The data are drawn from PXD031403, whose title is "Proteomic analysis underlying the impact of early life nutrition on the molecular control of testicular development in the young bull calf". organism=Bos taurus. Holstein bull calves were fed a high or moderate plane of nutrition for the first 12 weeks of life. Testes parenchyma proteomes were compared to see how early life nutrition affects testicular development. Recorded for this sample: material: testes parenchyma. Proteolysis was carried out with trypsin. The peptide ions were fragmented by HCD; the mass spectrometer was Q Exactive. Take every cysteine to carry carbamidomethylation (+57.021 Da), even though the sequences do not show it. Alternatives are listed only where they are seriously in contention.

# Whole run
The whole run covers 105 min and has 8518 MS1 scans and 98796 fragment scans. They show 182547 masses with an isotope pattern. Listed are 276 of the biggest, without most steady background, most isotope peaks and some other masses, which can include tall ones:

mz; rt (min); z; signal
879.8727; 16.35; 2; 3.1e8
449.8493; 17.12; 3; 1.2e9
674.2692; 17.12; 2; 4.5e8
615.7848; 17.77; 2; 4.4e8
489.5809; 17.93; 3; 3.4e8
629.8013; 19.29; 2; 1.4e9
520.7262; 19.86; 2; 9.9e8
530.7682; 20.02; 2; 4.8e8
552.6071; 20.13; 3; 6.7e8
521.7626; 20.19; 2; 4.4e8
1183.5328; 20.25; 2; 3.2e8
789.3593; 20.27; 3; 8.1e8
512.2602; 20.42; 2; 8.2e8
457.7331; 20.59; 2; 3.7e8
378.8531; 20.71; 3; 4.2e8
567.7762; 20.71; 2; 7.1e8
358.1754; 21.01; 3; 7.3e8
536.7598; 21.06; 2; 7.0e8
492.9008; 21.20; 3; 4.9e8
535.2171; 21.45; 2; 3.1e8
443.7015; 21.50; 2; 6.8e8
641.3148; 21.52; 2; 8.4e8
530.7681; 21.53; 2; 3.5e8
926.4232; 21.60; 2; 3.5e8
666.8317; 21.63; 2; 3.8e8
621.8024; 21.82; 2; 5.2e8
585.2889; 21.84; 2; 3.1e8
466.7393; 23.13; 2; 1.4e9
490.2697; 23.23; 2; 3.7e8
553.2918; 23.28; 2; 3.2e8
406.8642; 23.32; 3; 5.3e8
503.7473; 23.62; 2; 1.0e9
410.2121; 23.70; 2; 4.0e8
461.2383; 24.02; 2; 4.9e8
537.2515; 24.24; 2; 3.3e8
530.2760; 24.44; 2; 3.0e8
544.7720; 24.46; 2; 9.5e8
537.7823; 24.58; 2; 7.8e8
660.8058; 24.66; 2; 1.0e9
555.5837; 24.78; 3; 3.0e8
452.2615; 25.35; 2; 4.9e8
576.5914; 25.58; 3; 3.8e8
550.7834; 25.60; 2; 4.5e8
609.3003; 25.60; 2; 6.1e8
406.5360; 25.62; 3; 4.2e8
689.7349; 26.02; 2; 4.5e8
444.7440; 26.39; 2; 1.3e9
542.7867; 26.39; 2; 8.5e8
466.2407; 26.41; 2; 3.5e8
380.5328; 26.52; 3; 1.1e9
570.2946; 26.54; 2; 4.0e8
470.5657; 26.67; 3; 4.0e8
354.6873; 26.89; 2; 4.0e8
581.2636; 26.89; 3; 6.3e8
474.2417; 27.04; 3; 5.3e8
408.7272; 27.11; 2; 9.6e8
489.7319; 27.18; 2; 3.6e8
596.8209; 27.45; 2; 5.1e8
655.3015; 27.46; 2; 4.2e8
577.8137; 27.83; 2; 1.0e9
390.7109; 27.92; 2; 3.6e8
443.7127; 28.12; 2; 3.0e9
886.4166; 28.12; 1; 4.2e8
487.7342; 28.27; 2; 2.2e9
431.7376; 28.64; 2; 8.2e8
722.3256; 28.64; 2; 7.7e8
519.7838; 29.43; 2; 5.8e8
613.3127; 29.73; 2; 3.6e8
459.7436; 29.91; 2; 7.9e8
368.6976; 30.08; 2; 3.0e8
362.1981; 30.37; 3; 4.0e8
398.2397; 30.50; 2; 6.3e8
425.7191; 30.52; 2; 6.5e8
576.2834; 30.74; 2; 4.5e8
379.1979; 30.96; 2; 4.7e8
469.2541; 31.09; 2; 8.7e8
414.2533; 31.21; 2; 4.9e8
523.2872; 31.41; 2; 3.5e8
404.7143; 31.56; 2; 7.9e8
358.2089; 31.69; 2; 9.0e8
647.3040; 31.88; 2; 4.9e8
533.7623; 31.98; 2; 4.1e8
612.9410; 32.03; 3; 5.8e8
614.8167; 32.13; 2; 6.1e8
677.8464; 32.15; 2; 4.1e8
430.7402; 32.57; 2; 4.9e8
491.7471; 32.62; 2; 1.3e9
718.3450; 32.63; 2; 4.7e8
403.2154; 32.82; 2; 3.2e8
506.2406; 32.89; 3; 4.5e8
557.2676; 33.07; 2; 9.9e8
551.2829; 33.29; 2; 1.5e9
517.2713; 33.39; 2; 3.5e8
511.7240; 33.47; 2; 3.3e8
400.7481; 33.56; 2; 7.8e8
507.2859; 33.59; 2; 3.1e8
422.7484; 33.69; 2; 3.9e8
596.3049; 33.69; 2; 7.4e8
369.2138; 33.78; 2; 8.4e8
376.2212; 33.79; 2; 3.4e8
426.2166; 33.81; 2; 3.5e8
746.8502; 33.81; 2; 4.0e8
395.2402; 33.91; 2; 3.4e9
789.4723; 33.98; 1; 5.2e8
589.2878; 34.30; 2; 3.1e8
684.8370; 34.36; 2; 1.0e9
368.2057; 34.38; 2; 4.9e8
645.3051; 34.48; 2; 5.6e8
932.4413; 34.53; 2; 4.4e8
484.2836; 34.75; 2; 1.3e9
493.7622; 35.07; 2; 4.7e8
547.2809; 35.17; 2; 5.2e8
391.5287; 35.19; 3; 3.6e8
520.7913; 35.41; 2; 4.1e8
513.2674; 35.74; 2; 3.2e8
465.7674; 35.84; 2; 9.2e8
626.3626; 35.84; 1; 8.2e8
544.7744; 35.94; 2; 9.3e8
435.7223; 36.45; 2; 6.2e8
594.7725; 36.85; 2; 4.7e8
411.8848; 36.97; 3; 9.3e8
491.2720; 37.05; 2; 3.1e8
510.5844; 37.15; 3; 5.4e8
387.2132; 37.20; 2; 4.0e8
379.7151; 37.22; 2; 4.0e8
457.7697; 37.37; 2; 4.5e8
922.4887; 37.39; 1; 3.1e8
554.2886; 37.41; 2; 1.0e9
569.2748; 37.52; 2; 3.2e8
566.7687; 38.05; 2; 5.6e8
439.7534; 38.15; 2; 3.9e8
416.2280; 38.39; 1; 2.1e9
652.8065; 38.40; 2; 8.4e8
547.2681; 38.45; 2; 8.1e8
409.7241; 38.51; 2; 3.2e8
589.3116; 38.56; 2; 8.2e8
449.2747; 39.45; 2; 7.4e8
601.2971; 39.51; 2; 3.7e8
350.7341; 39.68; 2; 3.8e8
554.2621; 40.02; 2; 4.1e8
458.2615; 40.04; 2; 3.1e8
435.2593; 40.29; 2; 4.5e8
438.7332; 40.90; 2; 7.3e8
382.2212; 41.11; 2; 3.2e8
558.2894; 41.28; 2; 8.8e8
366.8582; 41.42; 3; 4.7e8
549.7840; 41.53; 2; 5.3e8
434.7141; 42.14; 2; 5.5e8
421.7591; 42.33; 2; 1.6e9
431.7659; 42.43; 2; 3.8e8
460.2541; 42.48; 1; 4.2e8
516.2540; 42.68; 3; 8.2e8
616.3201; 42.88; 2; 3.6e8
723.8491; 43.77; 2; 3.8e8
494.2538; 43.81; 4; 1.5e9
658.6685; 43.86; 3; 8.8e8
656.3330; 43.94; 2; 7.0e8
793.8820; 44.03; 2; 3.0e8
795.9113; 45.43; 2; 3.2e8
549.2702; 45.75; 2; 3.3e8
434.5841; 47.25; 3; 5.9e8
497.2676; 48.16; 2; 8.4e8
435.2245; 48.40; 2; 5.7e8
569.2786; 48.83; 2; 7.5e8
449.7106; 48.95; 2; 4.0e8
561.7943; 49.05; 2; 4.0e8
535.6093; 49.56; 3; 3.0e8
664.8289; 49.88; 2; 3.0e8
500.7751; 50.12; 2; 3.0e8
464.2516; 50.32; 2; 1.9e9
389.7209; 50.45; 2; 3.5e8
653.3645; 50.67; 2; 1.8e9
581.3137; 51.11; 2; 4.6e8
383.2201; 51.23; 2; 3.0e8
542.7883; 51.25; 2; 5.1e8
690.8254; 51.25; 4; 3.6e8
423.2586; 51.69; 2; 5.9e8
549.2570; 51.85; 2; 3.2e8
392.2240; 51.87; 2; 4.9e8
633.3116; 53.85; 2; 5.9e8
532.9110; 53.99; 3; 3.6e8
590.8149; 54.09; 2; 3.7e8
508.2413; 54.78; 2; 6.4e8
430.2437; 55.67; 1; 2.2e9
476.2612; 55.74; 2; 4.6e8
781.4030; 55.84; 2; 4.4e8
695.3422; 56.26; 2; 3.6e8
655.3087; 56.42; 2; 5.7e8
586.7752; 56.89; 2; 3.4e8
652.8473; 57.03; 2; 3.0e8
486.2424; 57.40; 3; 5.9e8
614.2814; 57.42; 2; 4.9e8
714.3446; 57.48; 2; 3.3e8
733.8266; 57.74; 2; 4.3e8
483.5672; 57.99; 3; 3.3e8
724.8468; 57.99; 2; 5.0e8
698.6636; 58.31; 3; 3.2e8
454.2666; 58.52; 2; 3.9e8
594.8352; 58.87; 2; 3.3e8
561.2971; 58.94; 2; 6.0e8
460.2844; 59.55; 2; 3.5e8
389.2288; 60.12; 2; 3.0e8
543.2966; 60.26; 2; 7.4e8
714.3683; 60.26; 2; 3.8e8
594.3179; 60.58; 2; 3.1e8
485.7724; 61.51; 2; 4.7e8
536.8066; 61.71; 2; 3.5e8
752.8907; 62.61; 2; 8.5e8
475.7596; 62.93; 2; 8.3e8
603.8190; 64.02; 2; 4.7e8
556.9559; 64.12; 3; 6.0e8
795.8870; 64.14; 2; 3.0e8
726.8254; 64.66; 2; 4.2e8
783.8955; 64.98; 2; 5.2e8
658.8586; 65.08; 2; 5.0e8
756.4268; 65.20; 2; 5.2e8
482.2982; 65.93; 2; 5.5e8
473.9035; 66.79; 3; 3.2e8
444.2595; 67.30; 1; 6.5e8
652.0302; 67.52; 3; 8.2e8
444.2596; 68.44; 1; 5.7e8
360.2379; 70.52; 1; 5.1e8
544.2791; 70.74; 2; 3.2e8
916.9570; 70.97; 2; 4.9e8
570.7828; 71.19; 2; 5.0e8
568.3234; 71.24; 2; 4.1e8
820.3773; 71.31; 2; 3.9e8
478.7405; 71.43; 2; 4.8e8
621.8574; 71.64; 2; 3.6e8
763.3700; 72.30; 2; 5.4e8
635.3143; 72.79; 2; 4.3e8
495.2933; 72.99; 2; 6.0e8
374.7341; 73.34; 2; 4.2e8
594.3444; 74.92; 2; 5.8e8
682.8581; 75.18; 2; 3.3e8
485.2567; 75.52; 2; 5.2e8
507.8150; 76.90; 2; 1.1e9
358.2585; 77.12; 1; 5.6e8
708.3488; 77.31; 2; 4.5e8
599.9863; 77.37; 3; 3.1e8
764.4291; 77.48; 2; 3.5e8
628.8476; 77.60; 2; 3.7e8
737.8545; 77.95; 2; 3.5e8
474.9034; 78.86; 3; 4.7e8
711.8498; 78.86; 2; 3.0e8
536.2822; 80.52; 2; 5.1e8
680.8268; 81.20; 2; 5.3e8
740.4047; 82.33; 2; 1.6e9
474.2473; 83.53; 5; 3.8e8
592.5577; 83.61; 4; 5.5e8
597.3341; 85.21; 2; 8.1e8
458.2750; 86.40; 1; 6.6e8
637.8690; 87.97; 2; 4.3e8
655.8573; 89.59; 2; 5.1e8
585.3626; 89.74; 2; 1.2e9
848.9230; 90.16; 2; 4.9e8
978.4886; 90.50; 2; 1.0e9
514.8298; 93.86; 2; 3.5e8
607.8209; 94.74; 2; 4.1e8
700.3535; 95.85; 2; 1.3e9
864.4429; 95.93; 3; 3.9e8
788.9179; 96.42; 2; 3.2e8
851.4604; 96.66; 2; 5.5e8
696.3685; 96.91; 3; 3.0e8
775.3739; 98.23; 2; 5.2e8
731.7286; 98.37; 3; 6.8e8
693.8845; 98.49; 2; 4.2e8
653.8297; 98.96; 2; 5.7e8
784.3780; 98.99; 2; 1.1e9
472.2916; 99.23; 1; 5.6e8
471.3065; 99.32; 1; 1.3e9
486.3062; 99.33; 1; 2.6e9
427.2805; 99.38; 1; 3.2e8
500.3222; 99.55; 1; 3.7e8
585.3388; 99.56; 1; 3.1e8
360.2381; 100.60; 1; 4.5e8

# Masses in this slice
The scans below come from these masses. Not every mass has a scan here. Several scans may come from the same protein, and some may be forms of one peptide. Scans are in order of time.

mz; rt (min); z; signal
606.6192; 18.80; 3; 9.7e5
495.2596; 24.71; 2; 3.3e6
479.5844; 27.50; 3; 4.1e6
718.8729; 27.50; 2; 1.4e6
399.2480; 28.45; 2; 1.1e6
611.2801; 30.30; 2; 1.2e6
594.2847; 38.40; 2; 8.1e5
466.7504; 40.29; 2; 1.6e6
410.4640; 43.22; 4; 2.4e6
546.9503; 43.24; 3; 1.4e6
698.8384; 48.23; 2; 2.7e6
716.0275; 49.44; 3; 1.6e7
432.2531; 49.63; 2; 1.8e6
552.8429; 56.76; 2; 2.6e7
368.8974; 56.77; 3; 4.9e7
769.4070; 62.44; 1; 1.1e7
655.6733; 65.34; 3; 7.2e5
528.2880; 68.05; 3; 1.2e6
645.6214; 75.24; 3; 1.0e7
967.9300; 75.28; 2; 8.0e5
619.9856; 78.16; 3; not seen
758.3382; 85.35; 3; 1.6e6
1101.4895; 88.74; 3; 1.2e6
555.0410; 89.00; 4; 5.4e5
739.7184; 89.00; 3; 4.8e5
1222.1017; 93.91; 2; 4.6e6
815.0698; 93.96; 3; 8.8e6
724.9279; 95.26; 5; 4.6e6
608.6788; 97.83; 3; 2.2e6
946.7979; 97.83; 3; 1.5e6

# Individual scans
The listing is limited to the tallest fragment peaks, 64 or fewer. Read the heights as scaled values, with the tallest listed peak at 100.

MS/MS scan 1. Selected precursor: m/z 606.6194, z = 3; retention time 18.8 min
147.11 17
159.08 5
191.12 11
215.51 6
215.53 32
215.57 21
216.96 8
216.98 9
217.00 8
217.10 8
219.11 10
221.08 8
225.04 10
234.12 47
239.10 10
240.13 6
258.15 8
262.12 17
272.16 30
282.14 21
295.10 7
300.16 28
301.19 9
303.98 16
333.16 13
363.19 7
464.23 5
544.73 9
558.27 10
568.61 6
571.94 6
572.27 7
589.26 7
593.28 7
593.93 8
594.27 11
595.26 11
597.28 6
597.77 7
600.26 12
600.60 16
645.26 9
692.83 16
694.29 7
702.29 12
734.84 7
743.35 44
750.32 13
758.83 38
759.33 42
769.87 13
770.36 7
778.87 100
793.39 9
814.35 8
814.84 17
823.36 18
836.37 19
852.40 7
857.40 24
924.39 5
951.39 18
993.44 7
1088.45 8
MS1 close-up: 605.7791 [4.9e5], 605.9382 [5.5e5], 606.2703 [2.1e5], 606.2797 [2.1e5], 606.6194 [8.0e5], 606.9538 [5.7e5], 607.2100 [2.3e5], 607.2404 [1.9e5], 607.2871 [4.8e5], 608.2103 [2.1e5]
Suggested sequence: NFATTSHRNTEEEGPK
Confidence: 0.90
From: BCL2 associated transcription factor 1 (BCLAF1, F1MQU4)
Peak identities:
147.11	y1
234.12	a2
262.12	b2
301.19	y3
333.16	b3
568.61	y15^3
692.83	y12^2
734.84	y13-17^2
743.35	y13^2
759.33	b7
769.87	y14-18^2
770.36	y14-17^2
778.87	y14^2
836.37	b15^2
852.40	y15^2

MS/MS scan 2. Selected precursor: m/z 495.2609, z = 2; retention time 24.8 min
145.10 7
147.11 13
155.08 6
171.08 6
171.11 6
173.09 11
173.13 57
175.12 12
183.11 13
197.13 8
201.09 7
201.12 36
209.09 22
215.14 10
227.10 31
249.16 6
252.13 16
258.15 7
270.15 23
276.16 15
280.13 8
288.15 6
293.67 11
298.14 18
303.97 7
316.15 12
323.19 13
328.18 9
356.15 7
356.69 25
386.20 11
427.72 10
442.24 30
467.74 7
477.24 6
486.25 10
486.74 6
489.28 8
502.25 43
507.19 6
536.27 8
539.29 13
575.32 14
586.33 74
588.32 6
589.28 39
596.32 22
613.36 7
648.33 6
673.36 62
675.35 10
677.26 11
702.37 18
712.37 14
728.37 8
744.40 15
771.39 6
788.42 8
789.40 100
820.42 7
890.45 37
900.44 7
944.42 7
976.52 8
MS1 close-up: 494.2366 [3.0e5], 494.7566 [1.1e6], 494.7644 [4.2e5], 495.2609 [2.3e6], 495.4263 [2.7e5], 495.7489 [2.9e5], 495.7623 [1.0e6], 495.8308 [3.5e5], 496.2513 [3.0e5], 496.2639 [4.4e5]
Suggested sequence: VTSLSPEEK
Confidence: 0.99
From: Pitrilysin metalloproteinase 1 (PITRM1, F1MFA3)
Peak identities:
147.11	y1
173.13	a2
183.11	b2-18
201.12	b2
209.09	internal PE-18
227.10	internal PE
258.15	y2-18
270.15	b3-18
276.16	y2
288.15	b3
356.15	internal PEE
386.20	y7-18^2
486.25	p-18^2
502.25	y4
589.28	y5
702.37	y6
771.39	y7-18
789.40	y7
890.45	y8

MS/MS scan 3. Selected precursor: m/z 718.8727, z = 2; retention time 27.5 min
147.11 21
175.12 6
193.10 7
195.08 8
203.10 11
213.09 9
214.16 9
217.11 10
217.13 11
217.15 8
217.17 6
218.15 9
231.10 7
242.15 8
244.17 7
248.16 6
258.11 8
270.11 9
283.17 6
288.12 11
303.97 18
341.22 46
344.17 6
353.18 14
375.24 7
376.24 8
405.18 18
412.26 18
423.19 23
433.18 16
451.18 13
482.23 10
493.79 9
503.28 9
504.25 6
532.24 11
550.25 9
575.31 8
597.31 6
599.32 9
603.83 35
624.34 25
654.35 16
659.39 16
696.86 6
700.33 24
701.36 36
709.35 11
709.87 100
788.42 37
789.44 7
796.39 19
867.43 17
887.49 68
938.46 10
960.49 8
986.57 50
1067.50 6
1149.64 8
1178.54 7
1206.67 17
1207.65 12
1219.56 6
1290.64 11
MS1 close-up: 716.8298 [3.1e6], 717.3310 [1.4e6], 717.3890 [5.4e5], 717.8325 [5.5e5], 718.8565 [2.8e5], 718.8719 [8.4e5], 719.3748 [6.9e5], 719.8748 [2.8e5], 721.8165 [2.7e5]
Suggested sequence: ETGYVVERPSTAK
Confidence: 0.99
From: BCL2 associated transcription factor 1 (BCLAF1, F1MQU4)
Peak identities:
147.11	y1
203.10	a2
213.09	b2-18
218.15	y2
231.10	b2
270.11	b3-18
288.12	b3
423.19	a4
433.18	b4-18
451.18	b4
493.79	y9^2
503.28	y5
532.24	b5-18
550.25	b5
575.31	y10^2
603.83	y11^2
654.35	y12^2
659.39	y6
709.87	p-18^2
788.42	y7
887.49	y8
986.57	y9
1149.64	y10
1206.67	y11
1290.64	b12

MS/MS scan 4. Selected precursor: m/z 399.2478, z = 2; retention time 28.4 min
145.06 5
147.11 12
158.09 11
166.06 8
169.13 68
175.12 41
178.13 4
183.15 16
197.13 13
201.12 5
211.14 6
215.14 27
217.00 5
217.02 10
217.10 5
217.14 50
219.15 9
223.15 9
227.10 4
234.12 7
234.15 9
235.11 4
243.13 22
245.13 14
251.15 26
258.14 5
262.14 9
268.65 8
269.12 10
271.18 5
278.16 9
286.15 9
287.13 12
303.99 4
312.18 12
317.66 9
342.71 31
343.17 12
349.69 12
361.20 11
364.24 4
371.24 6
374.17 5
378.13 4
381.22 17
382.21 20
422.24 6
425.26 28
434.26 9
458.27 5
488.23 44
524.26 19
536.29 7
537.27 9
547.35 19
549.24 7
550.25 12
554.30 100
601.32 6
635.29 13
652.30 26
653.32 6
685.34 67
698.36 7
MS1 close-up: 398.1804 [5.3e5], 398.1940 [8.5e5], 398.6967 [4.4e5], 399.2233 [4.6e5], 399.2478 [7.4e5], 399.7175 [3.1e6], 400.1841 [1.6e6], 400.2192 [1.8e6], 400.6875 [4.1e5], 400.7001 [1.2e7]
Suggested sequence: LHITVSK
Confidence: 0.90
From: Ras-related GTP-binding protein (RRAGC, Q0VD29)
Peak identities:
147.11	y1
223.15	a2
234.15	y2
251.15	b2
342.71	y6^2
364.24	b3
434.26	y4
547.35	y5

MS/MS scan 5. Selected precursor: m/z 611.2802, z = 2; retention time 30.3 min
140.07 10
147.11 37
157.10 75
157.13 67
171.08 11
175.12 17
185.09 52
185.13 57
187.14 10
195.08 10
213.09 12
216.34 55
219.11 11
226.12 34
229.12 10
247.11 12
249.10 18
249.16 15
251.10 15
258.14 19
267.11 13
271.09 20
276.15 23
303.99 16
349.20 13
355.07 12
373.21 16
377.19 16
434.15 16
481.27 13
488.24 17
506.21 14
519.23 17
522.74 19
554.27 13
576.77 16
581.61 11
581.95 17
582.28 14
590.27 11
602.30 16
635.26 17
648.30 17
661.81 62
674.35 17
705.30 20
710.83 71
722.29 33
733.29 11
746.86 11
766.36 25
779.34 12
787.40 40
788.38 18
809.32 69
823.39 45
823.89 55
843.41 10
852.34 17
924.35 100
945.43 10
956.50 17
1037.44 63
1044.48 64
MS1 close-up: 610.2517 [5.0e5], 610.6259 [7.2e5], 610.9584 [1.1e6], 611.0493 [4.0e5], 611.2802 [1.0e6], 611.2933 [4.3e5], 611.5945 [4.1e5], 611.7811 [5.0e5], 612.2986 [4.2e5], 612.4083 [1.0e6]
Suggested sequence: ALLDSSENCGR
Confidence: 0.99
From: Regulation of nuclear pre-mRNA domain-containing protein 2 (RPRD2, E1BK49)
Peak identities:
157.13	a2
175.12	y1
185.13	b2
506.21	y4
635.26	y5
722.29	y6
809.32	y7
924.35	y8
1037.44	y9

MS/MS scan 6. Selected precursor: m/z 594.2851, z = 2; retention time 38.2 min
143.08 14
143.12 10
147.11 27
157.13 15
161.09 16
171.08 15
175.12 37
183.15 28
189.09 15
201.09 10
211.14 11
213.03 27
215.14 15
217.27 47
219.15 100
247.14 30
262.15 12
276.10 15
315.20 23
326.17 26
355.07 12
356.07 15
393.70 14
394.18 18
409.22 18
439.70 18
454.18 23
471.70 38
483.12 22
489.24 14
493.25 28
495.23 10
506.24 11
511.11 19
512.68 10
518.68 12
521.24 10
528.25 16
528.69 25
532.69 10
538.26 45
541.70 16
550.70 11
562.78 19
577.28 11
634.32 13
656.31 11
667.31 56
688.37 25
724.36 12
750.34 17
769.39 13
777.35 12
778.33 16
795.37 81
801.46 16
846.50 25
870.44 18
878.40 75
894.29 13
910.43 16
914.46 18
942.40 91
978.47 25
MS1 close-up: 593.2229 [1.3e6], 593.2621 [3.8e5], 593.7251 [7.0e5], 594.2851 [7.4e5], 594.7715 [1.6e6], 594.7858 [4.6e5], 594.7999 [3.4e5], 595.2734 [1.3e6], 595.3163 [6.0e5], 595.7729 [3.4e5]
Suggested sequence: STETLQSFM[+15.9949]K
Confidence: 0.90
From: Pitrilysin metalloproteinase 1 (PITRM1, F1MFA3)
Peak identities:
147.11	y1
161.09	a2
171.08	b2-18
189.09	b2
528.25	y4
656.31	y5
769.39	y6
870.44	y7
Likely interfering peptide: FVM[+15.9949]QEEFSR, charge 2, m/z 594.77; its peaks: y1 175.12, b2 247.14, y2 262.15, b3 394.18, y3 409.22, y4 538.26, y5 667.31, y6 795.37, y7 942.40

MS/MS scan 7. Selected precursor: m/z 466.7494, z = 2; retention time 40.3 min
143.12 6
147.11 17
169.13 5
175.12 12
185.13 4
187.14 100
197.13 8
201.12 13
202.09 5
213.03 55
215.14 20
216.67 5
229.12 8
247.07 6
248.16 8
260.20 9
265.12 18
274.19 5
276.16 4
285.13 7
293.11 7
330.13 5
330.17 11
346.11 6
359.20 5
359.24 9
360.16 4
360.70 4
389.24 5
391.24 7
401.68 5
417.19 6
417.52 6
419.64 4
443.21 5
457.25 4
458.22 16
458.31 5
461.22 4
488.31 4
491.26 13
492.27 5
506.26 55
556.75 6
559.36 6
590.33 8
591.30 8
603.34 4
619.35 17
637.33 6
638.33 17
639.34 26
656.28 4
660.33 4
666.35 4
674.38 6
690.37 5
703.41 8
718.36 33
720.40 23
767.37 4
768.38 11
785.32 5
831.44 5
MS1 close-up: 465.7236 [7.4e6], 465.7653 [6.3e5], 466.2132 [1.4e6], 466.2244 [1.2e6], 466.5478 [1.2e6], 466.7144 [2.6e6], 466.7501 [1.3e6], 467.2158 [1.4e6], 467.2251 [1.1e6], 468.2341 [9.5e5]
Suggested sequence: TLDDVIEK
Confidence: 0.99
From: Pitrilysin metalloproteinase 1 (PITRM1, F1MFA3)
Peak identities:
147.11	y1
187.14	a2
197.13	b2-18
215.14	b2
276.16	y2
330.13	internal DDV
330.17	b3
389.24	y3
488.31	y4
603.34	y5
639.34	b6-18
718.36	y6
768.38	b7-18
831.44	y7

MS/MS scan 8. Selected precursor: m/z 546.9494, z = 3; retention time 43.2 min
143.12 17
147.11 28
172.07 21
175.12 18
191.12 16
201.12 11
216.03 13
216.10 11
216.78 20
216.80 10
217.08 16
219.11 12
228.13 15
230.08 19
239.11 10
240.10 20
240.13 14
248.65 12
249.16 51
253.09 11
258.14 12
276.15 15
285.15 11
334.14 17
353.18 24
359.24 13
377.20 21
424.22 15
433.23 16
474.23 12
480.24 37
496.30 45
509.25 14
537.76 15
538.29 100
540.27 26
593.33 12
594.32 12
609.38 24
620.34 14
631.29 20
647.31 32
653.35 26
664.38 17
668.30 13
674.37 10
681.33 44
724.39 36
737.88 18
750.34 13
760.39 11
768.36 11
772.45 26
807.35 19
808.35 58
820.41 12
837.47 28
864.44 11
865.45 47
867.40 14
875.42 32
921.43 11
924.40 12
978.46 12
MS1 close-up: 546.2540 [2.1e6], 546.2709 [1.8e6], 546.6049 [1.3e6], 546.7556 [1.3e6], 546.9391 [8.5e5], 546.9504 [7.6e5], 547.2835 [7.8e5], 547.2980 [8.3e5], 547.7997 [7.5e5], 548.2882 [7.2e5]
Suggested sequence: LSHDGTGAQYLHLAR
Confidence: 0.90
From: Pitrilysin metalloproteinase 1 (PITRM1, F1MFA3)
Peak identities:
175.12	y1
201.12	b2
248.65	y4^2
359.24	y3
480.24	y13^3
496.30	y4
509.25	y14^3
609.38	y5
668.30	b7
772.45	y6
867.40	b9
Likely interfering peptide: FADLSEAANR, charge 2, m/z 547.27; its peaks: b2 219.11, b3 334.14, y6 647.31, y7 760.39, y8 875.42

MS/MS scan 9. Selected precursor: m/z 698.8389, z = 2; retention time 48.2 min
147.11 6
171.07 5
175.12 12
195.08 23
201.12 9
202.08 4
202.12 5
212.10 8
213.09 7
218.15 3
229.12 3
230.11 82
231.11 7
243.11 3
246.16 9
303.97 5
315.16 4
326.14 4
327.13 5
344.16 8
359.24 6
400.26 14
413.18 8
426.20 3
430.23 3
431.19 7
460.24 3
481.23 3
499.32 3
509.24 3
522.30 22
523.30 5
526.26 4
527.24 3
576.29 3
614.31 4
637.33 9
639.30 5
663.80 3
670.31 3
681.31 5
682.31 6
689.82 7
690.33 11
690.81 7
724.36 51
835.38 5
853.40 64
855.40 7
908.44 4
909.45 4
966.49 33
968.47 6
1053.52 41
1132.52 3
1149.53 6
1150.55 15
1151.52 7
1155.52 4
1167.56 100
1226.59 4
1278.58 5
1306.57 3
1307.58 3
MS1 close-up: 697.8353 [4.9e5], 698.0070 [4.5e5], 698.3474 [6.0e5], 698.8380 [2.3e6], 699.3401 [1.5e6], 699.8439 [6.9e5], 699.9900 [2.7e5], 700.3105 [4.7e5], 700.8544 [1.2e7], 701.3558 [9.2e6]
Suggested sequence: TQNSLESDYLAR
Confidence: 0.99
From: AP2-associated protein kinase 1 (AAK1, H2XJE8)
Peak identities:
175.12	y1
201.12	internal SL
202.08	internal NS
202.12	a2
212.10	b2-18
213.09	b2-17
230.11	b2
243.11	internal QN
246.16	y2
315.16	internal NSL
326.14	b3-18
327.13	b3-17
344.16	b3
359.24	y3
413.18	b4-18
431.19	b4
522.30	y4
527.24	b5-17
637.33	y5
690.33	p-17^2
724.36	y6
853.40	y7
966.49	y8
1053.52	y9
1151.52	b10
1167.56	y10

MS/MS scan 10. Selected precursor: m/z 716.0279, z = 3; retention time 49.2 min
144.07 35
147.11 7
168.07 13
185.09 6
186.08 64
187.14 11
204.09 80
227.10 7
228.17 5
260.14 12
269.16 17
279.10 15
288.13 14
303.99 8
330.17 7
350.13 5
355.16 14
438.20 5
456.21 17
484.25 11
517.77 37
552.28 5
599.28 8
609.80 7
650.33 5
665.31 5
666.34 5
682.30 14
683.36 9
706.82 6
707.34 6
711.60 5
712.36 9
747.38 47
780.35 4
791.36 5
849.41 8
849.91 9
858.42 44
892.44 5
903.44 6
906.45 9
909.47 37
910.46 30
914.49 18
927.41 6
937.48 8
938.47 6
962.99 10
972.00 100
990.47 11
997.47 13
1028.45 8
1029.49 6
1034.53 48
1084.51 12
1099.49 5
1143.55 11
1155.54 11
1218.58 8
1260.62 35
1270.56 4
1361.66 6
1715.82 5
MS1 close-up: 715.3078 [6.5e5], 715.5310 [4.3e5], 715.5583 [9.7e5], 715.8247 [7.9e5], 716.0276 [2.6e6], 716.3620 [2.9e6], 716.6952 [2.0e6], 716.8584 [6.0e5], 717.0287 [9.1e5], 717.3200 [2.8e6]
Suggested sequence: GLDHFLYGLSDEMKQVHR with an M+1 precursor
Confidence: 0.40
Lower-ranked matches: something else [0.60]
From: Pitrilysin metalloproteinase 1 (PITRM1, F1MFA3), if the peptide is right
Peak identities:
552.28	b10^2
609.80	b11^2
650.33	y11^2
665.31	b12-18^2
903.44	b8
909.47	y7-18
910.46	y7-17
1218.58	b11

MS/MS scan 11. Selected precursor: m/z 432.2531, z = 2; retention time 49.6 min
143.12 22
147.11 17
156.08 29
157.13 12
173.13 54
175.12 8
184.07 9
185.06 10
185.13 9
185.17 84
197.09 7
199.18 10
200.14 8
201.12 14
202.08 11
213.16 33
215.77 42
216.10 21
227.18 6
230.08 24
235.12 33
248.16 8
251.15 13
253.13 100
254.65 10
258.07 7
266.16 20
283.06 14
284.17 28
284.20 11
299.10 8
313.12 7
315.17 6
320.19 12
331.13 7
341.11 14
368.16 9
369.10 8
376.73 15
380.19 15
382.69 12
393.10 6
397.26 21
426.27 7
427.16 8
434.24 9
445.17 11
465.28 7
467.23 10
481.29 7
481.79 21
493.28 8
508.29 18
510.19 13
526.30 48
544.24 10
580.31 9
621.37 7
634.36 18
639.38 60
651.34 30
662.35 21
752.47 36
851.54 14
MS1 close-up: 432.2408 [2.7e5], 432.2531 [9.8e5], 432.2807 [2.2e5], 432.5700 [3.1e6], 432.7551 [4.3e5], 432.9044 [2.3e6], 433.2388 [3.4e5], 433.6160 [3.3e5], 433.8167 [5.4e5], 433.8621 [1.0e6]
Suggested sequence: LVAIVDPH
Confidence: 0.99
From: Neutral alpha-glucosidase AB (GANAB, F1N6Y1)
Peak identities:
156.08	y1
185.17	a2
213.16	b2
235.12	y2-18
253.13	y2
284.20	b3
368.16	y3
467.23	y4
580.31	y5
651.34	y6

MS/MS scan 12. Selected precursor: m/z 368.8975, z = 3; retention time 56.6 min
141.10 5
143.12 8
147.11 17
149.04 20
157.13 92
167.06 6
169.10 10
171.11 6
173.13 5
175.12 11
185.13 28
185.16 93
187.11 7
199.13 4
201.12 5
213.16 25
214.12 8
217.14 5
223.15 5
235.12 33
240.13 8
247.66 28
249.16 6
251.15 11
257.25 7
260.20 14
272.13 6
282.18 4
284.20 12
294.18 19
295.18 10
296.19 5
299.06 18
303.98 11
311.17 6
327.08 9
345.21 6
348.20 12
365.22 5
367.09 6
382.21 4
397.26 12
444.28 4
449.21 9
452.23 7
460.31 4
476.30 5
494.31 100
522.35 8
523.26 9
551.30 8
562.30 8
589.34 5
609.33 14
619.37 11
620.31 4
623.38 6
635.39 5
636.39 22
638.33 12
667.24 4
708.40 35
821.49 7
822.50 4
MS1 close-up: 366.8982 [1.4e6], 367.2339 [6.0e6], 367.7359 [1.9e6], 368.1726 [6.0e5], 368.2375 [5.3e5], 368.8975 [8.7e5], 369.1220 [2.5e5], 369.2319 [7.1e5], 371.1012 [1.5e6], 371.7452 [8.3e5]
Compared with scan 11, this peptide measures about 241.18 Da heavier. Recurring here: scan 11's b2 and b3. Shifted by that mass: scan 11's y1 to 397.26 (y3 here), y2 to 494.31 (y4 here), y3 to 609.33 (y5 here), y4 to 708.40 (y6 here), y5 to 821.49 (y7 here).
Suggested sequence: LVAIVDPHIK
Confidence: 0.99
From: Neutral alpha-glucosidase AB (GANAB, F1N6Y1)
Peak identities:
143.12	internal VA-28
147.11	y1
157.13	internal AI-28
171.11	internal VA
185.13	internal AI
185.16	a2
199.13	y3^2
213.16	b2
223.15	internal HI-28
235.12	internal PH
247.66	y4^2
251.15	internal HI
260.20	y2
284.20	b3
348.20	internal PHI
397.26	y3
449.21	internal VDPH
494.31	y4
609.33	y5
708.40	y6
821.49	y7

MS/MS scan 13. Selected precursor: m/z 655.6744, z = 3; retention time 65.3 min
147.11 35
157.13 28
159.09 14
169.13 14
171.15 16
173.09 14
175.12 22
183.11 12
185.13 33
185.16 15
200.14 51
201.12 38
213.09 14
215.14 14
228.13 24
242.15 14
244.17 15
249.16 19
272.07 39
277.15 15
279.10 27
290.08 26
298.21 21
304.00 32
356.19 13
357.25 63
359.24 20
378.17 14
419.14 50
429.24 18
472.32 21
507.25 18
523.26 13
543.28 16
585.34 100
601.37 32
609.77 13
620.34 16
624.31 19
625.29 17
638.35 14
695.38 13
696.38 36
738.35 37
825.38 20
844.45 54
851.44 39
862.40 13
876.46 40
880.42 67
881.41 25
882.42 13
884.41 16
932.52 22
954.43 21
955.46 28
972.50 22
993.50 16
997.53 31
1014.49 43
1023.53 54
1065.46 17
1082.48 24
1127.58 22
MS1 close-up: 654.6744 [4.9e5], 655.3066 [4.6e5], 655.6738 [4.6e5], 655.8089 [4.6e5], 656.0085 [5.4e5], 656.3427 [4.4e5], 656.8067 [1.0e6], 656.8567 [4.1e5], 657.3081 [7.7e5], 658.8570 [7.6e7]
Suggested sequence: DLVHTEGQLQNEEILAR
Confidence: 0.90
From: Intraflagellar transport protein 25 homolog (IFT25, A0AAA9SSY3)
Peak identities:
175.12	y1
201.12	a2
356.19	internal LQN
359.24	y3
472.32	y4
601.37	y5
844.45	y7
862.40	b8-18
880.42	b8
972.50	y8
993.50	b9
Likely interfering peptide: AILYLNTGYQR, charge 2, m/z 656.36; its peaks: b2 185.13, b3 298.21, y4 523.26, y5 624.31, y6 738.35, y7 851.44, y8 1014.49, y9 1127.58

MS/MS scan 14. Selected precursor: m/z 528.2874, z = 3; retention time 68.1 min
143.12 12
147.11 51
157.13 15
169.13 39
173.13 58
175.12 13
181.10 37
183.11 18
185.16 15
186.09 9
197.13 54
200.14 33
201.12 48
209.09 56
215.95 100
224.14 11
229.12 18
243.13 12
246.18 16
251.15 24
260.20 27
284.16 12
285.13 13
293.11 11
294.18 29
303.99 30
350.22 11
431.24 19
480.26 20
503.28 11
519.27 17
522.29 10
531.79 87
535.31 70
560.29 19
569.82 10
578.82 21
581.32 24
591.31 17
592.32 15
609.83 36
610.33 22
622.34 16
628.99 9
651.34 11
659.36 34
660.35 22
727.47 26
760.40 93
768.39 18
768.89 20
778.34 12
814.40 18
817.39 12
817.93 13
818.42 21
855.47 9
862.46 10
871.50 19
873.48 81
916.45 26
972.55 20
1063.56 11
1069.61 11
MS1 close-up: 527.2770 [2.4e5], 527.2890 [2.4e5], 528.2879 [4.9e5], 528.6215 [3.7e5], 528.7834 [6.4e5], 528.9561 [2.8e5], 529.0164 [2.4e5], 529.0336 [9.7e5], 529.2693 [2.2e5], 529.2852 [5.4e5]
Suggested sequence: EPISSPVITVEHFK
Confidence: 0.99
From: AP2-associated protein kinase 1 (AAK1, H2XJE8)
Peak identities:
147.11	y1
209.09	b2-18
284.16	internal SPV
294.18	y2
431.24	y3
535.31	y9^2
560.29	y4
569.82	y10-18^2
578.82	y10^2
622.34	y11^2
659.36	y5
760.40	y6
855.47	y7-18
873.48	y7
972.55	y8
1069.61	y9

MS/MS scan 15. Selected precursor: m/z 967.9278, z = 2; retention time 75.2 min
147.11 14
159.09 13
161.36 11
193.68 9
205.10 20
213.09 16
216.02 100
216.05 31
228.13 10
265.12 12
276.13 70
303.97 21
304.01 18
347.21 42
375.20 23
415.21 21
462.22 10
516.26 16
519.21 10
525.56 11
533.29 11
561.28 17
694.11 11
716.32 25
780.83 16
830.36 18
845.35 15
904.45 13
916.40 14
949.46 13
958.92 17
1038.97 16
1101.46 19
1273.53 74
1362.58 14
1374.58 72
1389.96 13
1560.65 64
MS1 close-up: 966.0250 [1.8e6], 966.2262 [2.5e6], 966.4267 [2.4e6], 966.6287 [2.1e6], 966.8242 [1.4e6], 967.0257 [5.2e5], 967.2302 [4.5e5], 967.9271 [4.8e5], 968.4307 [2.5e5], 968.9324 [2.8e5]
Suggested sequence: FGAVWTGDNAAEWDHMK
Confidence: 0.99
From: Neutral alpha-glucosidase AB (GANAB, F1N6Y1)
Peak identities:
147.11	y1
159.09	immonium W
205.10	b2
228.13	internal GAV
276.13	b3
347.21	a4
375.20	b4
415.21	y3
533.29	a5
561.28	b5
716.32	y5
780.83	y13^2
830.36	y14^2
845.35	y6
916.40	y7
958.92	p-18^2
1101.46	y9
1273.53	y11
1374.58	y12
1560.65	y13

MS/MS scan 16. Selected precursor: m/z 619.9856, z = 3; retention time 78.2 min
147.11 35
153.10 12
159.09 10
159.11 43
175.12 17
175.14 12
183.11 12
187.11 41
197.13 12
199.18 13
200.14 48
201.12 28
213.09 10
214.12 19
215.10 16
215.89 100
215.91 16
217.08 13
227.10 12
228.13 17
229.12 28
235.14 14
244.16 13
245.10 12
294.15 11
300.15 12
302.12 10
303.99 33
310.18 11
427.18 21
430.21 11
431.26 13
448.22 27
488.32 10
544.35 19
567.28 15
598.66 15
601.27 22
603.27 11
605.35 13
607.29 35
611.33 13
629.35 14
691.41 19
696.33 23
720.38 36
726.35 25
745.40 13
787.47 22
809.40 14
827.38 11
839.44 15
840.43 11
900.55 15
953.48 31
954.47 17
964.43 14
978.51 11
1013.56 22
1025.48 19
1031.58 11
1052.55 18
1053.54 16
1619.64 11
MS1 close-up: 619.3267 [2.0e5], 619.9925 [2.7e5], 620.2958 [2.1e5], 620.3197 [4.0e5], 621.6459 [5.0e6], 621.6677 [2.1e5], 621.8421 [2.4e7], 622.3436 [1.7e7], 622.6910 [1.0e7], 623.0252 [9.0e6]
Suggested sequence: LHNNQLISELESSVM[+15.9949]K
Confidence: 0.99
From: Sperm antigen with calponin homology and coiled-coil domains 1 (SPECC1, A0AAA9SIC7)
Peak identities:
147.11	y1
294.15	y2
567.28	y5
598.66	p-64^3
607.29	b5
696.33	y6
720.38	b6
809.40	y7
1025.48	y9

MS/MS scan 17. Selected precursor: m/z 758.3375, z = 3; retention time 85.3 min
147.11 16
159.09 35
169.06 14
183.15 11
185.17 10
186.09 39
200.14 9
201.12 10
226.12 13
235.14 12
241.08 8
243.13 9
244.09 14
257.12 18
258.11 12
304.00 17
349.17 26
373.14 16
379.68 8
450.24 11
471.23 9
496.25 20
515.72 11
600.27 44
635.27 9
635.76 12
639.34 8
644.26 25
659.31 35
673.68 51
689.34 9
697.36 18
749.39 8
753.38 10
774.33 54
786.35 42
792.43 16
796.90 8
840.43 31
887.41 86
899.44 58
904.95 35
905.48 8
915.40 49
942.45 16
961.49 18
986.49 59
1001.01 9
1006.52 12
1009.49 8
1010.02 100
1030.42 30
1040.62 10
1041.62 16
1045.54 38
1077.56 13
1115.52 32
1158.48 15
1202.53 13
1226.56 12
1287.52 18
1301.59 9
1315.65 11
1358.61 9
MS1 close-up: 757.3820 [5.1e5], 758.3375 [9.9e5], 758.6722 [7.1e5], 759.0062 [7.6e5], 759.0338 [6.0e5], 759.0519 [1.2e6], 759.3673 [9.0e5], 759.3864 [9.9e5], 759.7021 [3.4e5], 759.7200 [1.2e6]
Suggested sequence: GRAEGEWEDQEVLDYFSDK
Confidence: 0.99
From: BCL2 associated transcription factor 1 (BCLAF1, F1MQU4)
Peak identities:
147.11	y1
159.09	immonium W
244.09	internal DQ
258.11	internal QE
349.17	y3
373.14	internal EDQ
471.23	b5
496.25	y4
515.72	b9^2
600.27	b6
635.27	b11-18^2
635.76	b11-17^2
644.26	b11^2
659.31	y5
774.33	y6
786.35	b7
887.41	y7
915.40	b8
986.49	y8
1030.42	b9
1115.52	y9
1158.48	b10
1226.56	y10-17
1287.52	b11
1358.61	y11

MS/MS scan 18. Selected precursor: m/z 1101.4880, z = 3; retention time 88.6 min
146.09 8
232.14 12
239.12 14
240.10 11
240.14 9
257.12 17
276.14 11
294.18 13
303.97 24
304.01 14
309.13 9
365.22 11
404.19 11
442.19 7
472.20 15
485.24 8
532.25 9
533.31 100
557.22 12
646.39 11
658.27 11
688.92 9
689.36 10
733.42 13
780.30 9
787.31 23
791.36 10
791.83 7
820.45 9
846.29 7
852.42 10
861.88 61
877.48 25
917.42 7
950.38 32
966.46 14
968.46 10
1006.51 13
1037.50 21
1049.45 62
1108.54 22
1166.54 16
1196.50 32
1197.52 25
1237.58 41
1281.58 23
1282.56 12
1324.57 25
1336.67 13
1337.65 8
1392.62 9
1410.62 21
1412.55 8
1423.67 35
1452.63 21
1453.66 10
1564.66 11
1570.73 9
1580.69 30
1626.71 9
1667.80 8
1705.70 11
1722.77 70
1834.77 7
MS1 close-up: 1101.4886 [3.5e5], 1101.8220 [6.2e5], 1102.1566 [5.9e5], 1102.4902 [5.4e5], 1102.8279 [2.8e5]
Suggested sequence: GNHYWEYVFQQQPSQEDCEGSSLPAAFK
Confidence: 0.99
From: Vitronectin (VTN, Q3ZBS7)
Peak identities:
240.14	internal PAA
257.12	internal QQ
276.14	internal FQ
294.18	y2
309.13	b3
365.22	y3
404.19	internal FQQ
442.19	internal PSQE
472.20	b4
532.25	internal FQQQ
533.31	y5
557.22	internal PSQED
646.39	y6
658.27	b5
733.42	y7
787.31	b6
820.45	y8
861.88	y16^2
877.48	y9
917.42	y17-17^2
950.38	b7
1006.51	y10
1049.45	b8
1166.54	y11
1196.50	b9
1281.58	y12
1324.57	b10
1392.62	y13-18
1410.62	y13
1452.63	b11
1580.69	b12
1705.70	y16-17
1722.77	y16
Likely interfering peptide: EMEENFSVEAANYQDTIGR, charge 2, m/z 1101.99; its peaks: y2 232.14, y6 689.36, y7 852.42, y9 1037.50, y10 1108.54, y11 1237.58

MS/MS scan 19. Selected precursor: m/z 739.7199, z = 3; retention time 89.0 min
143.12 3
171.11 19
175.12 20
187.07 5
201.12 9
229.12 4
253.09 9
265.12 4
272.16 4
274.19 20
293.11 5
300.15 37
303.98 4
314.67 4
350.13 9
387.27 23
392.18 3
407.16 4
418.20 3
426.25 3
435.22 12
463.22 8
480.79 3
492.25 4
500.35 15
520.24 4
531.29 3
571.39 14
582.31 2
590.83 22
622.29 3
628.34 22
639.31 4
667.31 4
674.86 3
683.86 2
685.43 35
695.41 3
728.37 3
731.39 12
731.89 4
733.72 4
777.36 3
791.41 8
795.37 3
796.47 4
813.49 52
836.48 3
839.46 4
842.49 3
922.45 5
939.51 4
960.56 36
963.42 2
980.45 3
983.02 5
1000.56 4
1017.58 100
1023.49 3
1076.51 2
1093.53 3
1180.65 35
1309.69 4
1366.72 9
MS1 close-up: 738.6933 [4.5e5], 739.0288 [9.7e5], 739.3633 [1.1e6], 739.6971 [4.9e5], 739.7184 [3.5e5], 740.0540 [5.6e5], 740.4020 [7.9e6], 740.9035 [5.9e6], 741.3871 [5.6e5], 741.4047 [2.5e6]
Suggested sequence: DHSSLLQGTLADHFGVLPGPR
Confidence: 0.90
From: Regulation of nuclear pre-mRNA domain-containing protein 2 (RPRD2, E1BK49)
Peak identities:
175.12	y1
253.09	b2
426.25	y4
695.41	y7
733.72	p-18^3
839.46	y16^2
842.49	y8
939.51	y18^2
983.02	y19^2
Likely interfering peptide: LGEYGFQNALIVR, charge 2, m/z 740.40; its peaks: b2 171.11, y2 274.19, b3 300.15, y3 387.27, b4 463.22, y4 500.35, b5 520.24, y5 571.39, b6 667.31, y6 685.43, b7 795.37, y7 813.49, y8 960.56, b9 980.45, y9 1017.58, b10 1093.53, y10 1180.65, y11 1309.69, y12 1366.72

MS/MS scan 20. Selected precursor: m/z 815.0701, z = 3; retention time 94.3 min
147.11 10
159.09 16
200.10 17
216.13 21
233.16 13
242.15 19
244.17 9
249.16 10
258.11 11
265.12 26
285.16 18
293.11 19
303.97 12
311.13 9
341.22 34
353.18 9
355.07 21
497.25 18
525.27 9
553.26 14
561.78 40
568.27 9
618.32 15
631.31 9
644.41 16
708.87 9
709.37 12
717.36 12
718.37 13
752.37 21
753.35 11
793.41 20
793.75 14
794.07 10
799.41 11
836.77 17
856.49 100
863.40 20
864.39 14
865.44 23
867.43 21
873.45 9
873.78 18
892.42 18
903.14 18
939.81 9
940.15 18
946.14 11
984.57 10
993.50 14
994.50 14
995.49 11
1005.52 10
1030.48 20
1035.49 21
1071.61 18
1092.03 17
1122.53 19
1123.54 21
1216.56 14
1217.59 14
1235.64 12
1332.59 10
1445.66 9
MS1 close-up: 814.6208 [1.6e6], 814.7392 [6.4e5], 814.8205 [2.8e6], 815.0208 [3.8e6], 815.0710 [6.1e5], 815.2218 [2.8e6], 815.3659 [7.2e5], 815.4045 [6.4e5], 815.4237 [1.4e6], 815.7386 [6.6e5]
Suggested sequence: GVQVYLPGQGEVWYDVQSYQK
Confidence: 0.90
From: Neutral alpha-glucosidase AB (GANAB, F1N6Y1)
Peak identities:
147.11	y1
159.09	immonium W
285.16	b3
525.27	y4
867.43	y7
892.42	y15^2
1030.48	y8
1216.56	y9
Likely interfering peptide: KLHDEEIQELQAQIQEQHVQIDMDVSKPDLTAALR, charge 5, m/z 814.62; its peaks: y8 856.49, b7 865.44, b8 993.50, y10 1071.61

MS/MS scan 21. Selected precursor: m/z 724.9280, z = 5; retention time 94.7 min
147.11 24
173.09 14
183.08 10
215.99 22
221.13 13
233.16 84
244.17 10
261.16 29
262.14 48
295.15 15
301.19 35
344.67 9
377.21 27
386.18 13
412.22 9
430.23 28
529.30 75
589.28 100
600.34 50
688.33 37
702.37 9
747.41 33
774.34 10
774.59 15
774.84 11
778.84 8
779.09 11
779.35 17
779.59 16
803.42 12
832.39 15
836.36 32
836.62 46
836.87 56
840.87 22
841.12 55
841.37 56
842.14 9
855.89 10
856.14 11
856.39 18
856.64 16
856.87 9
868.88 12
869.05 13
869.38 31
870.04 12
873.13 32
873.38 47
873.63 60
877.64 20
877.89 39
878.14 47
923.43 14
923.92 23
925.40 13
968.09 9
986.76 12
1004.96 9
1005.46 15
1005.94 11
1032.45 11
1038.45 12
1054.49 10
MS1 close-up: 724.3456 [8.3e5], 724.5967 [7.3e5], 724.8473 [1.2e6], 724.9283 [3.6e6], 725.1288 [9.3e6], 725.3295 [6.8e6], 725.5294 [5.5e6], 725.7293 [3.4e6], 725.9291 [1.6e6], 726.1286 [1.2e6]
Suggested sequence: no reliable match

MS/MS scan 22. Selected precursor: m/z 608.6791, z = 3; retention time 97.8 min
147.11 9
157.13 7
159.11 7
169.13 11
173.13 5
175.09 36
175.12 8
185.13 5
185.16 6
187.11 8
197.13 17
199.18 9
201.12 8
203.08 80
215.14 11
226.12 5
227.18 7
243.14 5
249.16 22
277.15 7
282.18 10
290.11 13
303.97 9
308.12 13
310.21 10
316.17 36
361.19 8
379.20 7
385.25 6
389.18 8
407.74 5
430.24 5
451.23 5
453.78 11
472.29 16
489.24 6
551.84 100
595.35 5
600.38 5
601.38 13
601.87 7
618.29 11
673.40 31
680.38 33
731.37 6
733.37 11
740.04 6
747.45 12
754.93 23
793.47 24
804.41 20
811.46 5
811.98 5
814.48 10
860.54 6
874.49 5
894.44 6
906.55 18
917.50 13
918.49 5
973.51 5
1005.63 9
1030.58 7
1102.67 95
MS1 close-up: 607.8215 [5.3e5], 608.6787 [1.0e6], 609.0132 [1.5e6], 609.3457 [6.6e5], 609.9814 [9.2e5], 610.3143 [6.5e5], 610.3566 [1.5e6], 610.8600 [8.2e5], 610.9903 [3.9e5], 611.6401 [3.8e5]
Suggested sequence: MALYGSVPVLLAHSPLR
Confidence: 0.99
From: Neutral alpha-glucosidase AB (GANAB, F1N6Y1)
Peak identities:
157.13	internal AL-28
159.11	internal SV-28
169.13	internal VP-28
175.09	a2
175.12	y1
185.13	internal AL
187.11	internal SV
197.13	internal VP
199.18	internal LL-28
203.08	b2
227.18	internal LL
249.16	internal LY-28
277.15	internal LY
290.11	internal YGS-18
308.12	internal YGS
310.21	internal PVL
316.17	b3
385.25	y3
453.78	y8^2
472.29	y4
551.84	y10^2
601.38	y11^2
673.40	y13^2
680.38	y6
754.93	y14^2
793.47	y7
906.55	y8
1005.63	y9
1102.67	y10

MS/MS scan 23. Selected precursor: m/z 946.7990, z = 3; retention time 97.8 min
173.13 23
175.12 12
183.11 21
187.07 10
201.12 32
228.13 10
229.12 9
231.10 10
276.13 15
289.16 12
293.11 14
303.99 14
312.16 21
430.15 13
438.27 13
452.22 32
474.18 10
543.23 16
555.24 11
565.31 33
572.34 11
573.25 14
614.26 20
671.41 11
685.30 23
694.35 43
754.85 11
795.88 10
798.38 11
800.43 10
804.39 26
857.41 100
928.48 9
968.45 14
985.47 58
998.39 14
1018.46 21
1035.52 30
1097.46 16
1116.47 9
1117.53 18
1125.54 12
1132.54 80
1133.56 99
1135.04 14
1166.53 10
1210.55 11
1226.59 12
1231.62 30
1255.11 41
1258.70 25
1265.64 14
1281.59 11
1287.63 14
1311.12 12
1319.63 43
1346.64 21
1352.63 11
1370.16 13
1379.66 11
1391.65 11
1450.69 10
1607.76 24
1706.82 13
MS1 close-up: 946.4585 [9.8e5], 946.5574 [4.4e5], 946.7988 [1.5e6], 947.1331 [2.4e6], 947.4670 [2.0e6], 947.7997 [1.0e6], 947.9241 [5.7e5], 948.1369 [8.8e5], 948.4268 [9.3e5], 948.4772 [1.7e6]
Suggested sequence: VTEGGEPYRLYNLDVFQYELYNR
Confidence: 0.99
From: Neutral alpha-glucosidase AB (GANAB, F1N6Y1)
Peak identities:
173.13	a2
175.12	y1
183.11	b2-18
187.07	internal EG
201.12	b2
228.13	internal NL
229.12	internal LD
231.10	internal TE
276.13	internal FQ
289.16	y2
293.11	internal YE
312.16	b3-18
452.22	y3
555.24	b6-18
565.31	y4
573.25	b6
694.35	y5
795.88	b14-17^2
804.39	b14^2
857.41	y6
968.45	y7-17
985.47	y7
1132.54	y8
1133.56	y17^2
1226.59	y19^2
1231.62	y9
1255.11	y20^2
1311.12	y21-17^2
1319.63	y21^2
1346.64	y10
1370.16	y22^2
1379.66	b12
1607.76	b14
1706.82	b15

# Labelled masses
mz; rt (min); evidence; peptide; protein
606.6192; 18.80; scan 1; NFATTSHRNTEEEGPK; BCLAF1
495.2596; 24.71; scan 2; VTSLSPEEK; PITRM1
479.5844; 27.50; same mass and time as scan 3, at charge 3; ETGYVVERPSTAK; BCLAF1
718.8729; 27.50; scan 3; ETGYVVERPSTAK; BCLAF1
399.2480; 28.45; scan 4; LHITVSK; RRAGC
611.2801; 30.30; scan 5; ALLDSSENCGR; RPRD2
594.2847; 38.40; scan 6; STETLQSFM[+15.9949]K; PITRM1
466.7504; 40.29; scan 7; TLDDVIEK; PITRM1
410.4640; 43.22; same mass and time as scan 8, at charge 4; LSHDGTGAQYLHLAR; PITRM1
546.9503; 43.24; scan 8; LSHDGTGAQYLHLAR; PITRM1
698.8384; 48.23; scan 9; TQNSLESDYLAR; AAK1
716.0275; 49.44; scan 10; GLDHFLYGLSDEMKQVHR with an M+1 precursor (only a guess); PITRM1, if the peptide is right
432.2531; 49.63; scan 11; LVAIVDPH; GANAB
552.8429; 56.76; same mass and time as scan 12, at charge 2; LVAIVDPHIK; GANAB
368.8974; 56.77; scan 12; LVAIVDPHIK; GANAB
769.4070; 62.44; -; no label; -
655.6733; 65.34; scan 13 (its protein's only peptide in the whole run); DLVHTEGQLQNEEILAR; IFT25 (rests on one peptide)
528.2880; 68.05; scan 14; EPISSPVITVEHFK; AAK1
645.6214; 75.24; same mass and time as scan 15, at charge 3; FGAVWTGDNAAEWDHMK; GANAB
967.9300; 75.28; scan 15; FGAVWTGDNAAEWDHMK; GANAB
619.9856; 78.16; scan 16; LHNNQLISELESSVM[+15.9949]K; SPECC1
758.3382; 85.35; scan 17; GRAEGEWEDQEVLDYFSDK; BCLAF1
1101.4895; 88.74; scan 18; GNHYWEYVFQQQPSQEDCEGSSLPAAFK; VTN
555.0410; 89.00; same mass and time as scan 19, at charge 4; DHSSLLQGTLADHFGVLPGPR; RPRD2
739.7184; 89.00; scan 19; DHSSLLQGTLADHFGVLPGPR; RPRD2
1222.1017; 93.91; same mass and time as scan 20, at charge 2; GVQVYLPGQGEVWYDVQSYQK; GANAB
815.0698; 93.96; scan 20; GVQVYLPGQGEVWYDVQSYQK; GANAB
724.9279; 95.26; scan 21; no label; -
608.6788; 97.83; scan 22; MALYGSVPVLLAHSPLR; GANAB
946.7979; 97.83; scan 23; VTEGGEPYRLYNLDVFQYELYNR; GANAB

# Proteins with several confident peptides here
- Scans 1, 3 and 17: 3 peptides of BCL2 associated transcription factor 1 (BCLAF1, F1MQU4). These scans cover residues 367-385, 420-435 and 461-473 of its 919 residues.
- Scans 2, 6, 7 and 8: 4 peptides of Pitrilysin metalloproteinase 1 (PITRM1, F1MFA3). These scans cover residues 65-79, 409-416, 524-532 and 920-929 of its 1031 residues. Scan 10 may belong here too.
- Scans 5 and 19: 2 peptides of Regulation of nuclear pre-mRNA domain-containing protein 2 (RPRD2, E1BK49). These scans cover residues 896-906 and 1326-1346 of its 1490 residues.
- Scans 9 and 14: 2 peptides of AP2-associated protein kinase 1 (AAK1, H2XJE8). These scans cover residues 860-873 and 895-906 of its 1226 residues.
- Scans 11, 12, 15, 20, 22 and 23: 6 peptides of Neutral alpha-glucosidase AB (GANAB, F1N6Y1). These scans cover residues 292-331, 485-494, 633-649 and 786-806 of its 966 residues.